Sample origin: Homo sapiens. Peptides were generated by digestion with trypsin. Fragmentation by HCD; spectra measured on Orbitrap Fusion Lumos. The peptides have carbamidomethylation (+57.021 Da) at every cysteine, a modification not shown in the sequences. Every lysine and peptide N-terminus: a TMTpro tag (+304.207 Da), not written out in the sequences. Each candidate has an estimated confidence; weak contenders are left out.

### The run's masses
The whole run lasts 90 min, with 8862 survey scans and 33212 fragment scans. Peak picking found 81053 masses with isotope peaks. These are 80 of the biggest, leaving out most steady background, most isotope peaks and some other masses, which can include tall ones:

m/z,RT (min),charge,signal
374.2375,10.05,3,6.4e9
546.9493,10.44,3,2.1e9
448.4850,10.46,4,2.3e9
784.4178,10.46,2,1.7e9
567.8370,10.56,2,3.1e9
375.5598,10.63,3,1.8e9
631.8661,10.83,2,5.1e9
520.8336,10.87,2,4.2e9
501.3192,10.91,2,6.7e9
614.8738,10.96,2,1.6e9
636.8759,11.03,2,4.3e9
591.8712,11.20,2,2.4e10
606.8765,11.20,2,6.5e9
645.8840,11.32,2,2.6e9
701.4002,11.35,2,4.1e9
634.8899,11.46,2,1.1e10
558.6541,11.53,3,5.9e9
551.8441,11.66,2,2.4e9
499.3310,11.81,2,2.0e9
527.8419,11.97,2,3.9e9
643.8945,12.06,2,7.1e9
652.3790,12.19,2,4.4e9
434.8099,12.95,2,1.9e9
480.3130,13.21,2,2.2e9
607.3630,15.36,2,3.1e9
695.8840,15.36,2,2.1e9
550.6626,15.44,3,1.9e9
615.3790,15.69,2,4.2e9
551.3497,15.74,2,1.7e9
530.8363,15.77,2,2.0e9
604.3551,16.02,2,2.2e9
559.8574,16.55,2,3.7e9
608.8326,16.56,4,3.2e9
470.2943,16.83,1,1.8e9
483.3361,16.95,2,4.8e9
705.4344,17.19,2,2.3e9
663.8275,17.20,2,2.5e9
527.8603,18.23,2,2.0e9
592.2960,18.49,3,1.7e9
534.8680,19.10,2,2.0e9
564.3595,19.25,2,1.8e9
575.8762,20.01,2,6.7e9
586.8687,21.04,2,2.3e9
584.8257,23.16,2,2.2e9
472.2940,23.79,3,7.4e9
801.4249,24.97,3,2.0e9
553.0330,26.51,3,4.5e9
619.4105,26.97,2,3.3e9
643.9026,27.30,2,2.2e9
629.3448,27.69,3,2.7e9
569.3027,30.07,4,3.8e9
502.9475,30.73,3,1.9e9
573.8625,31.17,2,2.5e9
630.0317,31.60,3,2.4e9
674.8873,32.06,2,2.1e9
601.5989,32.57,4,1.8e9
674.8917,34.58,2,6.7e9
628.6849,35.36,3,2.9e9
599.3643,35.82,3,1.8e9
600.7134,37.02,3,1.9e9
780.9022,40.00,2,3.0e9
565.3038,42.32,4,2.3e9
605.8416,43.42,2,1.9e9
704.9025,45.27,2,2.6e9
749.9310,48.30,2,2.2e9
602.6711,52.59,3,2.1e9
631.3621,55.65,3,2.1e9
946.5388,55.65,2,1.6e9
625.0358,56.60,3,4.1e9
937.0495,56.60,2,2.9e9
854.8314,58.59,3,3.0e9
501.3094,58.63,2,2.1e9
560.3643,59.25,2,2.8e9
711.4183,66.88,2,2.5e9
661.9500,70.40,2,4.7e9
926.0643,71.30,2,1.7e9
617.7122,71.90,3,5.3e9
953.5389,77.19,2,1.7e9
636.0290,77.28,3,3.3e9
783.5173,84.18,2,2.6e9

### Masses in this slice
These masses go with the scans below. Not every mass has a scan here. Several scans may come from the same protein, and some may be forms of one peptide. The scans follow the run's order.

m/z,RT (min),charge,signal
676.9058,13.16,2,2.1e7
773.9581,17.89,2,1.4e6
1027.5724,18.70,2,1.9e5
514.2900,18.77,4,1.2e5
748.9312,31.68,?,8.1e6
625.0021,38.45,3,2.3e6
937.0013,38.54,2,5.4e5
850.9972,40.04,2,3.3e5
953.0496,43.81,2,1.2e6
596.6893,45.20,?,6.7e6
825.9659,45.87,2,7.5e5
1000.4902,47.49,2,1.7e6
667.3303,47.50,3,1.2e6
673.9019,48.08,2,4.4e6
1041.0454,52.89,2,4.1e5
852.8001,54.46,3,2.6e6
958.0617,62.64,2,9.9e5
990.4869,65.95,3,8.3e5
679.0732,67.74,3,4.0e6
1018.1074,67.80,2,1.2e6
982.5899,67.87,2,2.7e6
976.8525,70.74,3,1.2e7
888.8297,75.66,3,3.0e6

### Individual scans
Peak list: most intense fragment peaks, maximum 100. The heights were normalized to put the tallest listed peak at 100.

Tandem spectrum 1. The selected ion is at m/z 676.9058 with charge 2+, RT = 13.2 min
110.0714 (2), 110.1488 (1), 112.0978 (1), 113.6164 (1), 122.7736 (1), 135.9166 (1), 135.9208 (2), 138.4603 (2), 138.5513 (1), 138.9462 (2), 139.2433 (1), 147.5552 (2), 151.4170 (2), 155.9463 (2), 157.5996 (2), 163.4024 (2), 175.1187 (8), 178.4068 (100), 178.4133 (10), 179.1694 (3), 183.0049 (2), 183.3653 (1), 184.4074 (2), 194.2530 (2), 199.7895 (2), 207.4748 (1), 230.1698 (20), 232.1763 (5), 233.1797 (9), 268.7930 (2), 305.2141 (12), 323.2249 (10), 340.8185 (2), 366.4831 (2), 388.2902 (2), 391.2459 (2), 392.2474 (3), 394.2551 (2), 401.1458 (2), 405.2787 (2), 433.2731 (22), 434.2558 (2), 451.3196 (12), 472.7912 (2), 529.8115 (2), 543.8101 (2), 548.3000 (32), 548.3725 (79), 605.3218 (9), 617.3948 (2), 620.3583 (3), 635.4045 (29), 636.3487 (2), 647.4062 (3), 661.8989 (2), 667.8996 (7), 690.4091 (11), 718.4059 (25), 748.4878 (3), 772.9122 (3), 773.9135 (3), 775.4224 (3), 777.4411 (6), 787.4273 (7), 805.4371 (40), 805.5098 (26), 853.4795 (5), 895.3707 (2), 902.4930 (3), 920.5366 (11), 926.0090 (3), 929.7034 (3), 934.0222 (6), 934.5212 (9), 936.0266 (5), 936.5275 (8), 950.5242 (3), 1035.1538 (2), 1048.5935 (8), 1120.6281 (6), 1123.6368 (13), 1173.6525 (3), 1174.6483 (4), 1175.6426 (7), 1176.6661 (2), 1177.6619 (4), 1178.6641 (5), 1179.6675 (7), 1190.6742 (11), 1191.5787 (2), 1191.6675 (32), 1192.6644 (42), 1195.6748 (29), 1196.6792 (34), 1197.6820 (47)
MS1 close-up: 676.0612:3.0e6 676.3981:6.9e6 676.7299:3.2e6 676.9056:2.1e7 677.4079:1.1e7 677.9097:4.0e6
Peak identities:
- y1, 451.3196
- y2, 548.3725
- y3, 635.4045
- y4, 748.4878
- y5, 805.5098
- y6, 920.5366
- b1, 433.2731
- b2, 548.3000
- b3, 605.3218
- b4, 718.4059
- b5, 805.4371
- b6, 902.4930
- y3-H2O, 617.3948
- y5-H2O^2, 394.2551
- b5-H2O, 787.4273
- a1, 405.2787
- a4, 690.4091
- a5, 777.4411
- parent-H2O^2, 667.8996
- intact tag, 305.2141
Proposed sequence: QDGLSPK, 99%
Protein: SH3 and PX domain-containing protein 2B (SH3PXD2B, A1X283)

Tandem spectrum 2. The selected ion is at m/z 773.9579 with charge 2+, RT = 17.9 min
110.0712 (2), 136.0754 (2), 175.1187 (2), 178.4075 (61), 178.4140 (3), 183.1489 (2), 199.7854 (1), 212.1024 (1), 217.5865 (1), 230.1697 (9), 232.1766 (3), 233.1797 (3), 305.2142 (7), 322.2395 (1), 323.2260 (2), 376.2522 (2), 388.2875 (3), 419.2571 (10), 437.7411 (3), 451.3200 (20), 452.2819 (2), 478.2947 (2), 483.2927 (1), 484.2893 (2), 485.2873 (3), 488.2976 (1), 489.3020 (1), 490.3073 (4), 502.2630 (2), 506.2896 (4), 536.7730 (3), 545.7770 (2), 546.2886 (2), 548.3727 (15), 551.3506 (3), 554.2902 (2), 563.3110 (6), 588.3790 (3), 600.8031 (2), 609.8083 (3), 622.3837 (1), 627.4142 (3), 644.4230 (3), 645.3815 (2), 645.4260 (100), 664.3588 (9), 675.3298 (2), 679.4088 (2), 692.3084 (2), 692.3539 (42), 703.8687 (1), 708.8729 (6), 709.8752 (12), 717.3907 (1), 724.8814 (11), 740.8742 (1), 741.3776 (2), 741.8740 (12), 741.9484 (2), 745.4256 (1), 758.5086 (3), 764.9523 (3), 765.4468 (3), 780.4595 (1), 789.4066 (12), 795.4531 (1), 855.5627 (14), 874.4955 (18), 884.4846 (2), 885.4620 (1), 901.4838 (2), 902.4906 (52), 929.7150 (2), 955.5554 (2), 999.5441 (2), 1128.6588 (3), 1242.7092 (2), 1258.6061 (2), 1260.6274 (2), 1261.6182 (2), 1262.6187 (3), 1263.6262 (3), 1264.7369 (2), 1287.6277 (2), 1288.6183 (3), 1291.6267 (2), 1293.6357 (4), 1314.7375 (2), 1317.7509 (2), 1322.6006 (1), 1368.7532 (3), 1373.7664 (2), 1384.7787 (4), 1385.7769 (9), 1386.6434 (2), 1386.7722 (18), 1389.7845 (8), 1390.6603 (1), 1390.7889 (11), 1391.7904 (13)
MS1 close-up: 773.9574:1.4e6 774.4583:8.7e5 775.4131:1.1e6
Peak identities:
- y1, 451.3200
- y2, 548.3727
- y3, 645.4260
- y4, 758.5086
- y5, 855.5627
- y8, 1128.6588
- b1, 419.2571
- b2, 506.2896
- b3, 563.3110
- b4, 692.3539
- b5, 789.4066
- b6, 902.4906
- b7, 999.5441
- y3-H2O, 627.4142
- y6-NH3^2, 484.2893
- b3-NH3, 546.2886
- b4-NH3, 675.3298
- b6-H2O, 884.4846
- b6-NH3, 885.4620
- a2, 478.2947
- a4, 664.3588
- a6, 874.4955
- parent-H2O^2, 764.9523
- parent-NH3^2, 765.4468
- intact tag, 305.2142
Proposed sequence: NSGEPLPPK, 99%
Protein: SH3 and PX domain-containing protein 2B (SH3PXD2B, A1X283)

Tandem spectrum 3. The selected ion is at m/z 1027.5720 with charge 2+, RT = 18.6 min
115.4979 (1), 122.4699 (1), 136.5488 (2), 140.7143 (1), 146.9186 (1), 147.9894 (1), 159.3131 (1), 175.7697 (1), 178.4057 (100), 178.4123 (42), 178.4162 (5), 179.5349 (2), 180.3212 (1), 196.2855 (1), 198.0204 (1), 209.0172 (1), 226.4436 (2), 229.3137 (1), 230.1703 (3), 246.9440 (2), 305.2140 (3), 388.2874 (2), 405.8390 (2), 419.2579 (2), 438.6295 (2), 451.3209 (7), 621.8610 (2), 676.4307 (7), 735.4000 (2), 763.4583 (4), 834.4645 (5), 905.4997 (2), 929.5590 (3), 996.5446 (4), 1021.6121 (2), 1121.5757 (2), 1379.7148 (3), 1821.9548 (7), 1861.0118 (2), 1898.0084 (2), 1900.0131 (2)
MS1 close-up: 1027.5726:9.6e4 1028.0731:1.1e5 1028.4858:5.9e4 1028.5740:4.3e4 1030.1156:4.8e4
Peak identities:
- y1, 451.3209
- y3, 676.4307
- y4, 763.4583
- b1, 419.2579
- b5, 735.4000
- b6, 834.4645
- b7, 905.4997
- b9, 1121.5757
- intact tag, 305.2140
Proposed sequence: NGSTAVAESVASPQK, 90%
Protein: TP53-binding protein 1 (TP53BP1, Q12888)

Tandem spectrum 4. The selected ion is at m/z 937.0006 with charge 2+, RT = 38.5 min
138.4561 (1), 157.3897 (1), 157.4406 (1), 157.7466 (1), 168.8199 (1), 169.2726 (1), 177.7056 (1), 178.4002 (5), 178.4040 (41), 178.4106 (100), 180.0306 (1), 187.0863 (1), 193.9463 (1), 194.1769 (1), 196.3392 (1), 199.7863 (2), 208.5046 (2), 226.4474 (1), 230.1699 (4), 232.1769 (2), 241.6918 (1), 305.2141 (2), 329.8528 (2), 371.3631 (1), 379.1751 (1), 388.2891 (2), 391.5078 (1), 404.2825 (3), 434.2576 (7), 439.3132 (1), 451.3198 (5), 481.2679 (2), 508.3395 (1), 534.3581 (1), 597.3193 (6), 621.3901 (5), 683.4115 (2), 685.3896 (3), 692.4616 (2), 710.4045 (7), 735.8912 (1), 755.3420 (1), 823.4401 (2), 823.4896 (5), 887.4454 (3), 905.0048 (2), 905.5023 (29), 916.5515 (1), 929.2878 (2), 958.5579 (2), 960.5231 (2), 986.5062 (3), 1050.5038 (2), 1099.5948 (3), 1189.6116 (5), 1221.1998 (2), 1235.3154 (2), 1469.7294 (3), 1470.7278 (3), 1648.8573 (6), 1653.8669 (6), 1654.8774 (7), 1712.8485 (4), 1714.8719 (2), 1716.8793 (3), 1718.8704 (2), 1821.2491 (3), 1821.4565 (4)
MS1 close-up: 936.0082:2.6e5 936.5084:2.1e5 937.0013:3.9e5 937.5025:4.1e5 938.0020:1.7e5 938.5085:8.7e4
Peak identities:
- y1, 451.3198
- y3, 685.3896
- y5, 887.4454
- y6, 1050.5038
- b1, 434.2576
- b2, 597.3193
- b3, 710.4045
- b4, 823.4896
- y2-CH4SO, 534.3581
- y3-CH4SO, 621.3901
- y6-CH4SO, 986.5062
- y7-CH4SO, 1099.5948
- parent-CH4SO^2, 905.0048
- intact tag, 305.2141
Proposed sequence: EYILYSDSM[+15.9949]K, 90%
Protein: Sorting nexin-30 (SNX30, Q5VWJ9)

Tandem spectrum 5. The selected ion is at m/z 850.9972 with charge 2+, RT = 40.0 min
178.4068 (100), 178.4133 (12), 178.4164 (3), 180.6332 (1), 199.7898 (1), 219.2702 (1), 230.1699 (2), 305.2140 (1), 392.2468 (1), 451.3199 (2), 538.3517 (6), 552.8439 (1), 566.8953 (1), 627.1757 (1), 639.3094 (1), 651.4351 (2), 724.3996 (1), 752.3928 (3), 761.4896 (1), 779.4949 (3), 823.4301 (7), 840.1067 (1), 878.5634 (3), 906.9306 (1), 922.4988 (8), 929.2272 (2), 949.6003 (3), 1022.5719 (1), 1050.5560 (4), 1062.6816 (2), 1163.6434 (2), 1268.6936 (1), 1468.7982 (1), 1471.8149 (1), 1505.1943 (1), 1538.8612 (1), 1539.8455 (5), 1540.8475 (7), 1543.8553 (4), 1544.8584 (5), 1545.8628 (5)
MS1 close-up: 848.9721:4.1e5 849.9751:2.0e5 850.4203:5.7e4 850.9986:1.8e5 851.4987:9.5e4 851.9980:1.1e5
Peak identities:
- y1, 451.3199
- y2, 538.3517
- y3, 651.4351
- y4, 779.4949
- y5, 878.5634
- y6, 949.6003
- y7, 1062.6816
- b1, 392.2468
- b3, 639.3094
- b4, 752.3928
- b5, 823.4301
- b6, 922.4988
- b7, 1050.5560
- b8, 1163.6434
- y4-H2O, 761.4896
- a4, 724.3996
- intact tag, 305.2140
Proposed sequence: SCSLAVQLSK, 99%
Protein: ATPase GET3 (GET3, O43681)

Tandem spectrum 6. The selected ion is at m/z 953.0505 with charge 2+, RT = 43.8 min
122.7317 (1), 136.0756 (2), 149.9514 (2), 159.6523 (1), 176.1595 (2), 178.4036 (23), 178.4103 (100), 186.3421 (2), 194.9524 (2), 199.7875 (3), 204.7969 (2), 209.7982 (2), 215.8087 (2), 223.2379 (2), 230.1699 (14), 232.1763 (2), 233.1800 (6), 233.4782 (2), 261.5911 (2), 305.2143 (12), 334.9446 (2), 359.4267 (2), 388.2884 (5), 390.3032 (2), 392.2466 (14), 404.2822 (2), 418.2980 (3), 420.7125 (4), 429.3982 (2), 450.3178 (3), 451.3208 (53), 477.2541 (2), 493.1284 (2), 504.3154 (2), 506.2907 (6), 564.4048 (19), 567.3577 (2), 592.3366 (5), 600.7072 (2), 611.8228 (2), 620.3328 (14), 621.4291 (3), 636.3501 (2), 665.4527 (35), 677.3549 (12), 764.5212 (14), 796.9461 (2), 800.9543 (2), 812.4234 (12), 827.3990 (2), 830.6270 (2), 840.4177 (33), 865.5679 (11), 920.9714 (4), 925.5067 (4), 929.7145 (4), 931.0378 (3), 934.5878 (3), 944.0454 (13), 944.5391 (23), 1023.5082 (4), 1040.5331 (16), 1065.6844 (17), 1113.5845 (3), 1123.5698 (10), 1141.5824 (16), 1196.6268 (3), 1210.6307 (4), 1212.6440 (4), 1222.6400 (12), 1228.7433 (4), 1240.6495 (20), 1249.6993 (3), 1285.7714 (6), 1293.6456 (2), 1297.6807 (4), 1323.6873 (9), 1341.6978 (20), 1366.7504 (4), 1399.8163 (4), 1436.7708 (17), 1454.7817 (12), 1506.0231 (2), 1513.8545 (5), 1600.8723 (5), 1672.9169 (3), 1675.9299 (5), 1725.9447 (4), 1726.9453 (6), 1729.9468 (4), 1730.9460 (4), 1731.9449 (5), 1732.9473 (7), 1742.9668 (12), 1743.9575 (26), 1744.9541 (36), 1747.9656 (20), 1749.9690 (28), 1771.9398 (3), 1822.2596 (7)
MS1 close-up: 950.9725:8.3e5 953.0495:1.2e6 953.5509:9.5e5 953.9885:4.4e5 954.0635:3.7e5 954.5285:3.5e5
Peak identities:
- y1, 451.3208
- y2, 564.4048
- y3, 665.4527
- y4, 764.5212
- y5, 865.5679
- y7, 1065.6844
- y8, 1228.7433
- y9, 1285.7714
- y10, 1399.8163
- y11, 1513.8545
- b1, 392.2466
- b2, 506.2907
- b3, 620.3328
- b4, 677.3549
- b5, 840.4177
- b7, 1040.5331
- b8, 1141.5824
- b9, 1240.6495
- b10, 1341.6978
- b11, 1454.7817
- y6-H2O, 934.5878
- b7-NH3, 1023.5082
- b8-H2O, 1123.5698
- b9-H2O, 1222.6400
- b10-H2O, 1323.6873
- b11-H2O, 1436.7708
- a3, 592.3366
- a5, 812.4234
- a8, 1113.5845
- parent-H2O^2, 944.0454
- parent-NH3^2, 944.5391
- imm(Y), 136.0756
- intact tag, 305.2143
Proposed sequence: SNNGYLSTVTIK, 99%
Protein: Complement C3 (C3, Q2UVX4, Bos taurus), a common contaminant

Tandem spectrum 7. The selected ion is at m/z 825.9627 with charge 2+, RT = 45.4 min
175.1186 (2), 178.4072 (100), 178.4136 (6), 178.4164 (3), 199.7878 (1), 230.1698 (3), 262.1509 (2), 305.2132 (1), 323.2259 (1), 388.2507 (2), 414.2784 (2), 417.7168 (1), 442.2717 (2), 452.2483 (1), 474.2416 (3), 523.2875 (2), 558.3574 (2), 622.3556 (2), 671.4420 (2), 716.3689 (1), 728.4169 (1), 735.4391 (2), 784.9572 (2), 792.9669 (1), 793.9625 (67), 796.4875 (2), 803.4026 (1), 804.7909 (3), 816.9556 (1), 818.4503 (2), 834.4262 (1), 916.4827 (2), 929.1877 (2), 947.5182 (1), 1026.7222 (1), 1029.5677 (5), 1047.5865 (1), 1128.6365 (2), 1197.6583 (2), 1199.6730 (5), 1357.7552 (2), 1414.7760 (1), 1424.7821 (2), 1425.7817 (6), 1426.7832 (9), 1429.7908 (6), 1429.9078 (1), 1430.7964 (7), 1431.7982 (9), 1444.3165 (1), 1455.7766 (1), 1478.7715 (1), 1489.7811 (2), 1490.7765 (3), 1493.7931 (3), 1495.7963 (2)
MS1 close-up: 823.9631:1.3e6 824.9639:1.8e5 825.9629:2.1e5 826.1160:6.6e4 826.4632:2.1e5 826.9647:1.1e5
Peak identities:
- y1, 175.1186
- y4, 474.2416
- y6, 716.3689
- y7, 803.4026
- y8, 916.4827
- y9, 1029.5677
- y10, 1128.6365
- y11, 1199.6730
- b1, 452.2483
- b2, 523.2875
- b3, 622.3556
- b4, 735.4391
- b3-CH4SO, 558.3574
- b4-CH4SO, 671.4420
- parent-CH4SO^2, 793.9625
- parent-H2O^2, 816.9556
- intact tag, 305.2132
Proposed sequence: M[+15.9949]AVILSLEQGNR, 90%
Protein: TP53-binding protein 1 (TP53BP1, Q12888)

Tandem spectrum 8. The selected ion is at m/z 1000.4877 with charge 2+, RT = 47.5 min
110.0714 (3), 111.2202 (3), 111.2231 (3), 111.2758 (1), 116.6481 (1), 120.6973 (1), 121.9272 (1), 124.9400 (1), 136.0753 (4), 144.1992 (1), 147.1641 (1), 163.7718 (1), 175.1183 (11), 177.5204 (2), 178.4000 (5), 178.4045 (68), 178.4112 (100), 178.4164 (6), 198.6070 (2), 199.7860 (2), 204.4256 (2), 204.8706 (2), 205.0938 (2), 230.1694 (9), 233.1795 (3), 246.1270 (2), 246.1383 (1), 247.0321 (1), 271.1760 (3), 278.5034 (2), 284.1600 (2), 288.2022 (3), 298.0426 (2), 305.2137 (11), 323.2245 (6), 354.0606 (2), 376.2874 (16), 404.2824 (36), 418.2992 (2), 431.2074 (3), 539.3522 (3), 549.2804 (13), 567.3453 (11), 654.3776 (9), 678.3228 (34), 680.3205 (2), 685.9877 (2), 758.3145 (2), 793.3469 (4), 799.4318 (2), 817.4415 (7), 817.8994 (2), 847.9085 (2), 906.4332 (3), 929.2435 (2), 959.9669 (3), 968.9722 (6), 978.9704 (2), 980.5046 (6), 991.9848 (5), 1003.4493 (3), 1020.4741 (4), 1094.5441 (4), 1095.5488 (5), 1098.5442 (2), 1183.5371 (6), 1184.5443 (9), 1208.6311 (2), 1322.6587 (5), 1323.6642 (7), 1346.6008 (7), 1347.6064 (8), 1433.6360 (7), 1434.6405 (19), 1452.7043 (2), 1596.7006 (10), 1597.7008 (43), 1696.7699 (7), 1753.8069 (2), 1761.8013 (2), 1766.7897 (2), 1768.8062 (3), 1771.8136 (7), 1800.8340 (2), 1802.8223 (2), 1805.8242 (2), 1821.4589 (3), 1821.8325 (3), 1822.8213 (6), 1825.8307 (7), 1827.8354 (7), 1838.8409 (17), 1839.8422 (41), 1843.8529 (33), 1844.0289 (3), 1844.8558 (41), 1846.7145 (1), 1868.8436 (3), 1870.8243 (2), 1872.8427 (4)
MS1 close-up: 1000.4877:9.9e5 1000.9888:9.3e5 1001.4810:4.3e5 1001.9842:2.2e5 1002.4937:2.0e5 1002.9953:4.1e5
Peak identities:
- y1, 175.1183
- y2, 288.2022
- y4, 549.2804
- y5, 678.3228
- y6, 793.3469
- y7, 906.4332
- y8, 1020.4741
- y9, 1183.5371
- y10, 1346.6008
- y11, 1433.6360
- y12, 1596.7006
- b1, 404.2824
- b2, 567.3453
- b3, 654.3776
- b4, 817.4415
- b5, 980.5046
- b6, 1094.5441
- b8, 1322.6587
- y2-NH3, 271.1760
- y3-NH3, 431.2074
- y8-NH3, 1003.4493
- b4-H2O, 799.4318
- a1, 376.2874
- a2, 539.3522
- parent-NH3^2, 991.9848
- imm(Y), 136.0753
- intact tag, 305.2137
- b6 iso1, 1095.5488
- b8 iso1, 1323.6642
- y10 iso1, 1347.6064
Proposed sequence: VYSYYNLDETCIR, 99%
Protein: Complement C3 (C3, Q2UVX4, Bos taurus), a common contaminant

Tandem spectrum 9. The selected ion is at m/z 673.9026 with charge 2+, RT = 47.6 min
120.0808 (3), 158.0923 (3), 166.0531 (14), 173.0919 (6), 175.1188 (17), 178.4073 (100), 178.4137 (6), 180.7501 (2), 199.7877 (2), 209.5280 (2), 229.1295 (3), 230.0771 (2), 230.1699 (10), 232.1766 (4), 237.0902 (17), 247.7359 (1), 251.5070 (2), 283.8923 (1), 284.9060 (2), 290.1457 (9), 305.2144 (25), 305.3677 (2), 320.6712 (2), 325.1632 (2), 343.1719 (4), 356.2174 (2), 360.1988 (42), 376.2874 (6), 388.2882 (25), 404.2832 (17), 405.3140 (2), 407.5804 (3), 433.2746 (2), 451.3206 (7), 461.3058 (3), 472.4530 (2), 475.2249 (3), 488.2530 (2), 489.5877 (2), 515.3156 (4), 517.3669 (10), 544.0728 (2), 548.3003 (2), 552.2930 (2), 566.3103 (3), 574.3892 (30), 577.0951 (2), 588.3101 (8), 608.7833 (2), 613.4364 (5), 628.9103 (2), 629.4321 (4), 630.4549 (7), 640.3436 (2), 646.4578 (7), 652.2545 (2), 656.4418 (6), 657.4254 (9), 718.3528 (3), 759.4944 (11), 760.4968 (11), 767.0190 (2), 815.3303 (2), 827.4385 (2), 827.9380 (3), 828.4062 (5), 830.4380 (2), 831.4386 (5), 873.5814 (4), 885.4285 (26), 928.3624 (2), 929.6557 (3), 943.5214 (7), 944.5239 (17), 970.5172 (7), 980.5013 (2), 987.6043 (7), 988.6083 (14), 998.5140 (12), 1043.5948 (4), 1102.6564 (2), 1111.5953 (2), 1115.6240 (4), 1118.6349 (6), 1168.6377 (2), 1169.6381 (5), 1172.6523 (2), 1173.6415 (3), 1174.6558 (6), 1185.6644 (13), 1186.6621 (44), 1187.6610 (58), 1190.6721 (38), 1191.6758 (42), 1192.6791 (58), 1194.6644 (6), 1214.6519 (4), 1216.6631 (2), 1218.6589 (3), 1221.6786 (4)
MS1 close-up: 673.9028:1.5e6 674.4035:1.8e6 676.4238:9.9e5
Peak identities:
- y1, 175.1188
- y3, 360.1988
- y4, 475.2249
- y5, 588.3101
- y7, 830.4380
- y8, 943.5214
- b1, 404.2832
- b2, 517.3669
- b3, 630.4549
- b4, 759.4944
- b6, 987.6043
- y1-NH3, 158.0923
- y2-NH3, 229.1295
- y3-NH3, 343.1719
- a1, 376.2874
- intact tag, 305.2144
Proposed sequence: VILEIDNAR, 99%
Protein: Keratin, type I cytoskeletal 15 (KRT15, P19012) (or a close relative), a common contaminant

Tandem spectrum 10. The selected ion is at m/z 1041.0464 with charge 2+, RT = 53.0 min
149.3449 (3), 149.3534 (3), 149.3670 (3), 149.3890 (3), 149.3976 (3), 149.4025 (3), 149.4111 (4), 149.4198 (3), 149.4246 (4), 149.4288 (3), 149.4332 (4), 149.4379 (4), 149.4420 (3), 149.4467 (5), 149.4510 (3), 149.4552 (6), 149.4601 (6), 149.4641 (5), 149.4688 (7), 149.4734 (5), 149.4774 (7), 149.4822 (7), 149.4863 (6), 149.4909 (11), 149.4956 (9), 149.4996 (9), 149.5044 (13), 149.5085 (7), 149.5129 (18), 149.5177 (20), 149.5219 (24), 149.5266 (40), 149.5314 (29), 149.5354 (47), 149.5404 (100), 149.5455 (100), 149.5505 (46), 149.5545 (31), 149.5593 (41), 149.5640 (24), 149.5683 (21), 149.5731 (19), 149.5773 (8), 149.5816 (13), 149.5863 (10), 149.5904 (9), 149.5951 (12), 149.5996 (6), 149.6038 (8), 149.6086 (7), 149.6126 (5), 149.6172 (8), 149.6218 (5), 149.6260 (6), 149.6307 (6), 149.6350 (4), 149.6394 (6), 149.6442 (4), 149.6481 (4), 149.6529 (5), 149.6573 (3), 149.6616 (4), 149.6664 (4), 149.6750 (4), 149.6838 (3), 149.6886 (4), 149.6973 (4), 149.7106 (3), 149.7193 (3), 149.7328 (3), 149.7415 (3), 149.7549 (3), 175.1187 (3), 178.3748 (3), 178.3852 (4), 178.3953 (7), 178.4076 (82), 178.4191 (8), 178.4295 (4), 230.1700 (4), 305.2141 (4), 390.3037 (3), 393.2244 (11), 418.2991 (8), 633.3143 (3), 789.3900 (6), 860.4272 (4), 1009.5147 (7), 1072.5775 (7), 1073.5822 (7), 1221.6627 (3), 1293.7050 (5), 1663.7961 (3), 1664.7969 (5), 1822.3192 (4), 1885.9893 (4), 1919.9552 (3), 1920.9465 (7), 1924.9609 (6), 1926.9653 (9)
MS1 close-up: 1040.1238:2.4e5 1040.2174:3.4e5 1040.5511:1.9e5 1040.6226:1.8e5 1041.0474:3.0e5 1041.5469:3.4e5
Peak identities:
- y1, 175.1187
- y3, 393.2244
- y7, 789.3900
- y8, 860.4272
- y10, 1072.5775
- y16, 1663.7961
- b1, 418.2991
- b7, 1009.5147
- b9, 1221.6627
- a1, 390.3037
- intact tag, 305.2141
- y10 iso1, 1073.5822
- y16 iso1, 1664.7969
Proposed sequence: LSTNSSDLVAPSPDAFR, 30%; or another sequence or form, 70%
Protein: TP53-binding protein 1 (TP53BP1, Q12888), if the peptide is right

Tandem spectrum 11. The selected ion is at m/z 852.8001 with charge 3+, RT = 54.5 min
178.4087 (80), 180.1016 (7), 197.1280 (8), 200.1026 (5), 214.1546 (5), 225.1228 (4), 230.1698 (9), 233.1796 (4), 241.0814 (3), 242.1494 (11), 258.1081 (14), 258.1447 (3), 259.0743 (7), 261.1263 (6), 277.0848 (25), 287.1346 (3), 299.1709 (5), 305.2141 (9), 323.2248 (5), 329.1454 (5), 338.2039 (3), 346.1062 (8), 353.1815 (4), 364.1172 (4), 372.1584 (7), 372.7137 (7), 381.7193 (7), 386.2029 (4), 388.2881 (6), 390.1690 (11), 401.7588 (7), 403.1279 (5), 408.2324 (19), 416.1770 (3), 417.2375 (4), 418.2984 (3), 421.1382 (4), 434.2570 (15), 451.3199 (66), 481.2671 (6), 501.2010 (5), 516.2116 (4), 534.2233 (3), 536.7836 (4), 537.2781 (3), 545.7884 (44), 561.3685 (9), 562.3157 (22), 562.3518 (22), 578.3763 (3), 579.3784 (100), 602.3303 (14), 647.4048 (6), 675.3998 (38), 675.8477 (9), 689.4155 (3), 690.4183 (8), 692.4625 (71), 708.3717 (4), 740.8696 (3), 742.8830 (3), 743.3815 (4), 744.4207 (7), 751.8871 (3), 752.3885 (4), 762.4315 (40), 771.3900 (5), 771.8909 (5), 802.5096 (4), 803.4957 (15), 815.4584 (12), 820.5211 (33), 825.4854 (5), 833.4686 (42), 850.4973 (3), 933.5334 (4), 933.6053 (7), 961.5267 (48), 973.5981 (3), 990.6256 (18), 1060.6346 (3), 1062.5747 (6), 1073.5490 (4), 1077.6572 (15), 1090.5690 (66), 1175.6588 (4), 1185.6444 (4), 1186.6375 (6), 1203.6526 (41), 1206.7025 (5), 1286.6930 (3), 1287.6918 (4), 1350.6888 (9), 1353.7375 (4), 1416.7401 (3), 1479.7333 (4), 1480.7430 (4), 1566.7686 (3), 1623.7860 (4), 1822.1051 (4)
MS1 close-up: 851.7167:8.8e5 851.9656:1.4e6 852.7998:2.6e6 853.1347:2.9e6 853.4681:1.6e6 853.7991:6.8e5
Peak identities:
- y1, 451.3199
- y2, 579.3784
- y3, 692.4625
- y4, 820.5211
- y5, 933.6053
- y6, 990.6256
- y7, 1077.6572
- y8, 1206.7025
- y9, 1353.7375
- b1, 434.2570
- b2, 562.3157
- b3, 675.3998
- b4, 762.4315
- b5, 833.4686
- b6, 961.5267
- b7, 1090.5690
- b8, 1203.6526
- b9, 1350.6888
- b10, 1479.7333
- b11, 1566.7686
- b12, 1623.7860
- y2-H2O, 561.3685
- y2-NH3, 562.3518
- y4-H2O, 802.5096
- y4-NH3, 803.4957
- y6-NH3, 973.5981
- y7-NH3, 1060.6346
- b4-H2O, 744.4207
- b5-H2O, 815.4584
- b7-NH3, 1073.5490
- b8-H2O, 1185.6444
- b8-NH3, 1186.6375
- b9-CH4SO, 1286.6930
- a3, 647.4048
- a6, 933.5334
- a7, 1062.5747
- a8, 1175.6588
- internal AQ, 200.1026
- internal QL-CO, 214.1546
- internal QL, 242.1494
- internal QE, 258.1081
- internal SGL, 258.1447
- internal M[+15.9949]E-H2O, 259.0743
- internal LM[+15.9949], 261.1263
- internal M[+15.9949]E, 277.0848
- internal SAQ, 287.1346
- internal GLQ, 299.1709
- internal AQE, 329.1454
- internal M[+15.9949]ES-H2O, 346.1062
- internal M[+15.9949]ES, 364.1172
- internal ELM[+15.9949]-H2O, 372.1584
- internal SGLQ, 386.2029
- internal ELM[+15.9949], 390.1690
- internal SAQE, 416.1770
- internal M[+15.9949]ESG, 421.1382
- intact tag, 305.2141
- b9-CH4SO iso1, 1287.6918
- b10 iso1, 1480.7430
Proposed sequence: EQLSAQELM[+15.9949]ESGLQIQK, 99%
Protein: TP53-binding protein 1 (TP53BP1, Q12888)

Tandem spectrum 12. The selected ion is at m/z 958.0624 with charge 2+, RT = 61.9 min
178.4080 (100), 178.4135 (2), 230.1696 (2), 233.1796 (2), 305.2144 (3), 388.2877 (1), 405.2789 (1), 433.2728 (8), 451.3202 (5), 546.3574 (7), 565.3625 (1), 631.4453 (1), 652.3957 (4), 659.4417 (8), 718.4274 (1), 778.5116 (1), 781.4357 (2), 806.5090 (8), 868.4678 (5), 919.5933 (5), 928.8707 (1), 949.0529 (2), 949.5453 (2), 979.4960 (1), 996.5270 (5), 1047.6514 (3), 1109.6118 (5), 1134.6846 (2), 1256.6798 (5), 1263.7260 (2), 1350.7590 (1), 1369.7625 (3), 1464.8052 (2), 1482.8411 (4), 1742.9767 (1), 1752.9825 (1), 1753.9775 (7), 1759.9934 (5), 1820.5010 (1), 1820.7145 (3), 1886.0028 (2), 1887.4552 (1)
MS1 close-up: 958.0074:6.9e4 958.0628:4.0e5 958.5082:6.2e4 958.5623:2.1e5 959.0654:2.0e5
Peak identities:
- y1, 451.3202
- y2, 565.3625
- y3, 652.3957
- y4, 781.4357
- y5, 868.4678
- y6, 996.5270
- y7, 1109.6118
- y8, 1256.6798
- y9, 1369.7625
- y10, 1482.8411
- b1, 433.2728
- b2, 546.3574
- b3, 659.4417
- b4, 806.5090
- b5, 919.5933
- b6, 1047.6514
- b7, 1134.6846
- b8, 1263.7260
- b9, 1350.7590
- b10, 1464.8052
- y6-NH3, 979.4960
- a1, 405.2789
- a3, 631.4453
- a4, 778.5116
- parent-H2O^2, 949.0529
- parent-NH3^2, 949.5453
- intact tag, 305.2144
Proposed sequence: QLLFLQSESNK, 99%
Protein: ATP-dependent Clp protease proteolytic subunit, mitochondrial (CLPP, Q16740)

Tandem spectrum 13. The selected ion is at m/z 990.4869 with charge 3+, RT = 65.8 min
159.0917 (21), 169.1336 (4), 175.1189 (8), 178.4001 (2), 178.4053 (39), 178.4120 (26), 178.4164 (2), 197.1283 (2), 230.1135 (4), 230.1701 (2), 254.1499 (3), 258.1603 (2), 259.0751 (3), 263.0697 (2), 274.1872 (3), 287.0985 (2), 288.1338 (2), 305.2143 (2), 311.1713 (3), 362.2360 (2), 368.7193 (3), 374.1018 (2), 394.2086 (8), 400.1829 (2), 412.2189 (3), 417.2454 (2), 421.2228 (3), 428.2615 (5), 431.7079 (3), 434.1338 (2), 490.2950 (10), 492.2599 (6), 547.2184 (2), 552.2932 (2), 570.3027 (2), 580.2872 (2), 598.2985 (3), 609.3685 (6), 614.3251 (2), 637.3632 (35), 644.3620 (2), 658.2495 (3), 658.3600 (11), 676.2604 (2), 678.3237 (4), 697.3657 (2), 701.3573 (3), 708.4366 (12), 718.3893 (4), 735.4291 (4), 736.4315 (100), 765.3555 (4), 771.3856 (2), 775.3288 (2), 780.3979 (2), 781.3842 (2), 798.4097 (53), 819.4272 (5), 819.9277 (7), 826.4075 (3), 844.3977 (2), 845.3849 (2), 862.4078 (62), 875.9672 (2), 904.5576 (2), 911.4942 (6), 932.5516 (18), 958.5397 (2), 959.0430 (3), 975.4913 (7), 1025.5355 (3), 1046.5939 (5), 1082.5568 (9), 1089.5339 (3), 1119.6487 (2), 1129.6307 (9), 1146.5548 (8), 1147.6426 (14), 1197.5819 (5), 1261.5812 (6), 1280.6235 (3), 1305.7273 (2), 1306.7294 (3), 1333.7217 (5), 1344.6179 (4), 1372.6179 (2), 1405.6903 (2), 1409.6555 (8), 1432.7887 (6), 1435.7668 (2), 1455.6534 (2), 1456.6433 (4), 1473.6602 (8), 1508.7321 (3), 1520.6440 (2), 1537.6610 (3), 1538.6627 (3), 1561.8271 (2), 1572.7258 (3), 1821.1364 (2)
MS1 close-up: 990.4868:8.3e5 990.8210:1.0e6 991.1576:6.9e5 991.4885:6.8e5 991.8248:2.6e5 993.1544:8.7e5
Peak identities:
- y1, 175.1189
- y2, 274.1872
- y3, 421.2228
- y4, 492.2599
- y6, 678.3237
- y7, 765.3555
- y8, 862.4078
- y8^2, 431.7079
- y9, 975.4913
- y10, 1089.5339
- y11, 1146.5548
- y12, 1261.5812
- y14, 1537.6610
- b1, 362.2360
- b2, 490.2950
- b3, 637.3632
- b4, 736.4315
- b6, 932.5516
- b8, 1046.5939
- b9, 1147.6426
- b10, 1333.7217
- b11, 1432.7887
- b12, 1561.8271
- y4-CH4SO, 428.2615
- y6-CH4SO, 614.3251
- y7-CH4SO, 701.3573
- y8-CH4SO, 798.4097
- y8-H2O, 844.3977
- y8-NH3, 845.3849
- y9-CH4SO, 911.4942
- y10-CH4SO, 1025.5355
- y11-CH4SO, 1082.5568
- y12-CH4SO, 1197.5819
- y13-CH4SO, 1344.6179
- y14-CH4SO, 1473.6602
- y14-NH3, 1520.6440
- y15-CH4SO, 1572.7258
- b9-H2O, 1129.6307
- a3, 609.3685
- a4, 708.4366
- a6, 904.5576
- a9, 1119.6487
- a10, 1305.7273
- internal VP-CO, 169.1336
- internal VP, 197.1283
- internal PVG, 254.1499
- internal M[+15.9949]D, 263.0697
- internal DGN, 287.0985
- internal TW, 288.1338
- internal PVGG, 311.1713
- internal DGNL, 400.1829
- internal NLPS, 412.2189
- internal M[+15.9949]DGN, 434.1338
- internal PVGGTW, 598.2985
- imm(W), 159.0917
- intact tag, 305.2143
- a10 iso1, 1306.7294
- y14 iso1, 1538.6627
Proposed sequence: GQFVPVGGTWVEM[+15.9949]DGNLPSGEAM[+15.9949]VR, 99%
Protein: Alpha-mannosidase 2C1 (MAN2C1, Q9NTJ4)

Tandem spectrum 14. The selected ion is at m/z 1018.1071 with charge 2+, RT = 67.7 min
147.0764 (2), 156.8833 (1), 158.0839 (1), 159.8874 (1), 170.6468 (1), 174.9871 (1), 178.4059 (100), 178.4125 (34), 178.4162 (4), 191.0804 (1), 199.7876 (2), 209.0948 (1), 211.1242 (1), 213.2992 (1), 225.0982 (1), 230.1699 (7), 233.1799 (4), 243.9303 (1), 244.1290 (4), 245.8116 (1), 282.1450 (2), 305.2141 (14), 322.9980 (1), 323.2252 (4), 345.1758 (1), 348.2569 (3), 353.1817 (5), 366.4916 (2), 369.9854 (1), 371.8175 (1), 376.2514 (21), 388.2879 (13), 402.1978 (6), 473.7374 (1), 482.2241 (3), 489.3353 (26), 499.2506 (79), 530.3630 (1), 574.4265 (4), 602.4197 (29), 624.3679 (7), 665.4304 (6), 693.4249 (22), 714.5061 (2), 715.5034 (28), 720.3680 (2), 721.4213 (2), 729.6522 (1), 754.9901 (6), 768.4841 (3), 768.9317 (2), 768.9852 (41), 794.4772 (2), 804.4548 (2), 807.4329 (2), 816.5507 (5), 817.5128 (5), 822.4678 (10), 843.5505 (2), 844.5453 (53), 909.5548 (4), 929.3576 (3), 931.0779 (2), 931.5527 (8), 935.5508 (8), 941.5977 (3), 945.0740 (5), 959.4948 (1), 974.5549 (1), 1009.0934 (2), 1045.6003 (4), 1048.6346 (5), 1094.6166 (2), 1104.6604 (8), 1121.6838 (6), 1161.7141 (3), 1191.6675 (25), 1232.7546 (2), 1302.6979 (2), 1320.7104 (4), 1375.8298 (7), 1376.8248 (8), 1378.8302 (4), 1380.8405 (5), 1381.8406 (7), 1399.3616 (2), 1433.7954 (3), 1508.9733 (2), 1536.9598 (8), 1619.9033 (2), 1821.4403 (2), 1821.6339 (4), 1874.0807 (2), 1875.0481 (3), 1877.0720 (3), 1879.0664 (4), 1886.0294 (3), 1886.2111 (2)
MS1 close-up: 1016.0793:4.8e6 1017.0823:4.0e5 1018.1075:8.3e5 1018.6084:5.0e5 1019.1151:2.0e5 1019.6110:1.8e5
Peak identities:
- y1, 147.0764
- y4, 402.1978
- y5, 499.2506
- y6, 931.5527
- y7, 1094.6166
- y8, 1191.6675
- y9, 1320.7104
- y10, 1433.7954
- b1, 376.2514
- b2, 489.3353
- b3, 602.4197
- b4, 715.5034
- b5, 844.5453
- b6, 941.5977
- b7, 1104.6604
- b8, 1536.9598
- b8^2, 768.9852
- b9^2, 817.5128
- b11^2, 909.5548
- b12^2, 945.0740
- y5-NH3, 482.2241
- y9-H2O, 1302.6979
- a1, 348.2569
- a3, 574.4265
- a5, 816.5507
- a8, 1508.9733
- parent-H2O^2, 1009.0934
- internal PPS, 282.1450
- internal PPSA, 353.1817
- internal KP, 530.3630
- internal PYK, 693.4249
- internal EPYK, 822.4678
- intact tag, 305.2141
Proposed sequence: ALLLEPYKPPSAQ, 99%
Protein: ATPase GET3 (GET3, O43681)

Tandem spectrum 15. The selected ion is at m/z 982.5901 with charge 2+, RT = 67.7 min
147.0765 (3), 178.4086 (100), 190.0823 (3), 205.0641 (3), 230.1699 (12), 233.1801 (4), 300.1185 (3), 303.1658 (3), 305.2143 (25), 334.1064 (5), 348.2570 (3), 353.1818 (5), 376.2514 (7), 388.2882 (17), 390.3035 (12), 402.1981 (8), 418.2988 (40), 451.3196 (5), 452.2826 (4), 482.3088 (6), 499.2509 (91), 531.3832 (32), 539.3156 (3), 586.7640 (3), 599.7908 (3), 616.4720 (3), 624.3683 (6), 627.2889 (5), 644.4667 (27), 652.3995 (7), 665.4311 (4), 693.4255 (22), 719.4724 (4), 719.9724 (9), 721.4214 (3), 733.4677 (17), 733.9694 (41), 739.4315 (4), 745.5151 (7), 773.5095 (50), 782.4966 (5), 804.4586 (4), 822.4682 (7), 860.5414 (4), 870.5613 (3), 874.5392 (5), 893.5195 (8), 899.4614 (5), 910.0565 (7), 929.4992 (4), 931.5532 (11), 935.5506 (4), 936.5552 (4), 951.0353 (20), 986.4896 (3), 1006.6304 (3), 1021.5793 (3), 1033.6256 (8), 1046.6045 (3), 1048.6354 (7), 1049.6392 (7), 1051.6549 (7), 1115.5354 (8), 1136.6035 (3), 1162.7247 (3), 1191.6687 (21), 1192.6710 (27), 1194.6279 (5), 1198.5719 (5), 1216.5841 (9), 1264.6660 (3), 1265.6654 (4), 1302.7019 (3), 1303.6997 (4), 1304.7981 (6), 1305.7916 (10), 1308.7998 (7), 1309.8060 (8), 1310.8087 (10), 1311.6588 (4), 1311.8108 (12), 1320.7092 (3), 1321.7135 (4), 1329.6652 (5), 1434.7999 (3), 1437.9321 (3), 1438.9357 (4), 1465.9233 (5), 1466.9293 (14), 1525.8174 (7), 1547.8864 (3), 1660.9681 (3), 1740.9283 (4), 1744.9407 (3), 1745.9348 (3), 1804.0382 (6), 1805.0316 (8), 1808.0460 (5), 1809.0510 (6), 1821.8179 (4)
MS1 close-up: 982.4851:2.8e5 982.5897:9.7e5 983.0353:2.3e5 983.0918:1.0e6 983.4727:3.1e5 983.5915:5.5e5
Relative to scan 14, this peptide measures about 71.03 Da lighter. The peaks in common include that scan's y1, y4, y5, y6, y8 and y9. Shifted by that mass: scan 14's b2 to 418.2988 (b1 here), b3 to 531.3832 (b2 here), b4 to 644.4667 (b3 here), b5 to 773.5095 (b4 here), b6 to 870.5613 (b5 here).
Peak identities:
- y1, 147.0765
- y4, 402.1981
- y5, 499.2509
- y6, 931.5532
- y8, 1191.6687
- y9, 1320.7092
- b1, 418.2988
- b2, 531.3832
- b3, 644.4667
- b4, 773.5095
- b5, 870.5613
- b6, 1033.6256
- b7, 1465.9233
- b7^2, 733.4677
- y9-H2O, 1302.7019
- a1, 390.3035
- a3, 616.4720
- a4, 745.5151
- a7, 1437.9321
- internal PPSA, 353.1818
- internal PYK, 693.4255
- internal EPYK, 822.4682
- intact tag, 305.2143
- y8 iso1, 1192.6710
- y9-H2O iso1, 1303.6997
- y9 iso1, 1321.7135
- a7 iso1, 1438.9357
Proposed sequence: LLLEPYKPPSAQ, 99%
Protein: ATPase GET3 (GET3, O43681)

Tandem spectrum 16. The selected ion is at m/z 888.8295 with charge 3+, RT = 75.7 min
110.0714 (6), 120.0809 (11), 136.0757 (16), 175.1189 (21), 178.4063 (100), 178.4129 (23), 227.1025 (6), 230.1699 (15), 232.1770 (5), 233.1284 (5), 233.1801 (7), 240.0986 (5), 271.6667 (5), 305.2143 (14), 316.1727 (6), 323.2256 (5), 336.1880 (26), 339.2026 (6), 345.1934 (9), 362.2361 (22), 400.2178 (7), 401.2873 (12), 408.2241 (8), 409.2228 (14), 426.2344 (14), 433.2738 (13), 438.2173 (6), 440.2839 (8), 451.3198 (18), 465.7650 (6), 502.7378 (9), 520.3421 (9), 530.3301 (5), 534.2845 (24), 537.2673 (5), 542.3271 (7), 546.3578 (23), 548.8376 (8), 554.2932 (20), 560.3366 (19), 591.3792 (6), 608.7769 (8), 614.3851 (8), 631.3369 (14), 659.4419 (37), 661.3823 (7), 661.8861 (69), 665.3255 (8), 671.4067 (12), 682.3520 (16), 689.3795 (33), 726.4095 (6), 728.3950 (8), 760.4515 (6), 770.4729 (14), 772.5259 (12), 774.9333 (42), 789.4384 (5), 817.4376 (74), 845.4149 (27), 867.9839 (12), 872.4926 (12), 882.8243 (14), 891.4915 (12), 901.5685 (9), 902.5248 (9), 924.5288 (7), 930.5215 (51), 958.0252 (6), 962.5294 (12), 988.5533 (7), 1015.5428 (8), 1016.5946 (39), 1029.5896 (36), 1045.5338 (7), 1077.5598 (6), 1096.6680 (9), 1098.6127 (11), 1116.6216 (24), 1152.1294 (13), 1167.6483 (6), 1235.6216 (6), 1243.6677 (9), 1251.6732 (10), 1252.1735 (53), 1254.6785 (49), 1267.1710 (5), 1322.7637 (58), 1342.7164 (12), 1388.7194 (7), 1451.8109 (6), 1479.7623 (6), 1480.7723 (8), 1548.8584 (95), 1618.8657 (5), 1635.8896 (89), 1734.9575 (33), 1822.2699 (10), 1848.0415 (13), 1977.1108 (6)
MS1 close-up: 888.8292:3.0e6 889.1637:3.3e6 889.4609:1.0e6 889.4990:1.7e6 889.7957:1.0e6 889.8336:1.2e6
Peak identities: no assignments
Proposed sequence: no reliable match

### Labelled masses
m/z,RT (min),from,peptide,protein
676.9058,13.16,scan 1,QDGLSPK,SH3PXD2B
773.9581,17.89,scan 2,NSGEPLPPK,SH3PXD2B
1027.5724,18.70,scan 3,NGSTAVAESVASPQK,TP53BP1
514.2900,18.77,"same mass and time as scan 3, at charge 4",NGSTAVAESVASPQK,TP53BP1
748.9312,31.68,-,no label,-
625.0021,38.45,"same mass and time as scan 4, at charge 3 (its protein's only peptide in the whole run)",EYILYSDSM[+15.9949]K,SNX30 (rests on one peptide)
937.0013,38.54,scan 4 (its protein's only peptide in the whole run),EYILYSDSM[+15.9949]K,SNX30 (rests on one peptide)
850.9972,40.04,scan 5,SCSLAVQLSK,GET3
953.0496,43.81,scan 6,SNNGYLSTVTIK,"C3 of Bos taurus, a contaminant"
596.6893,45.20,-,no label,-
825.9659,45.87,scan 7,M[+15.9949]AVILSLEQGNR,TP53BP1
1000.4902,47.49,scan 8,VYSYYNLDETCIR,"C3 of Bos taurus, a contaminant"
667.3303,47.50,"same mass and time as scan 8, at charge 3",VYSYYNLDETCIR,"C3 of Bos taurus, a contaminant"
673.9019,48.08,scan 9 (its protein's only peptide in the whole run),VILEIDNAR,"KRT15 (or a close relative), a contaminant (rests on one peptide)"
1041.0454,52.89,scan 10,LSTNSSDLVAPSPDAFR (only a guess),"TP53BP1, if the peptide is right"
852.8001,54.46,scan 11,EQLSAQELM[+15.9949]ESGLQIQK,TP53BP1
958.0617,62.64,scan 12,QLLFLQSESNK,CLPP
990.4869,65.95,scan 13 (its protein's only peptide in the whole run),GQFVPVGGTWVEM[+15.9949]DGNLPSGEAM[+15.9949]VR,MAN2C1 (rests on one peptide)
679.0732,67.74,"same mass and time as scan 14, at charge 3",ALLLEPYKPPSAQ,GET3
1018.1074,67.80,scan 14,ALLLEPYKPPSAQ,GET3
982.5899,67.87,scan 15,LLLEPYKPPSAQ,GET3
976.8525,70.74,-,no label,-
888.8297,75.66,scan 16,no label,-

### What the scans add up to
- Scans 1 and 2: 2 peptides of SH3 and PX domain-containing protein 2B (SH3PXD2B, A1X283). These scans cover residues 278-286 and 716-722 of its 911 residues.
- Scans 3, 7 and 11: 3 peptides of TP53-binding protein 1 (TP53BP1, Q12888). These scans cover residues 277-293, 1017-1031 and 1584-1595 of its 1972 residues. Scan 10 may belong here too.
- Scans 5, 14 and 15: 3 peptides of ATPase GET3 (GET3, O43681). These scans cover residues 54-63 and 336-348 of its 348 residues.
- Scans 6 and 8: 2 peptides of Complement C3 (C3, Q2UVX4, Bos taurus), a common contaminant. These scans cover residues 78-89 and 1477-1489 of its 1661 residues.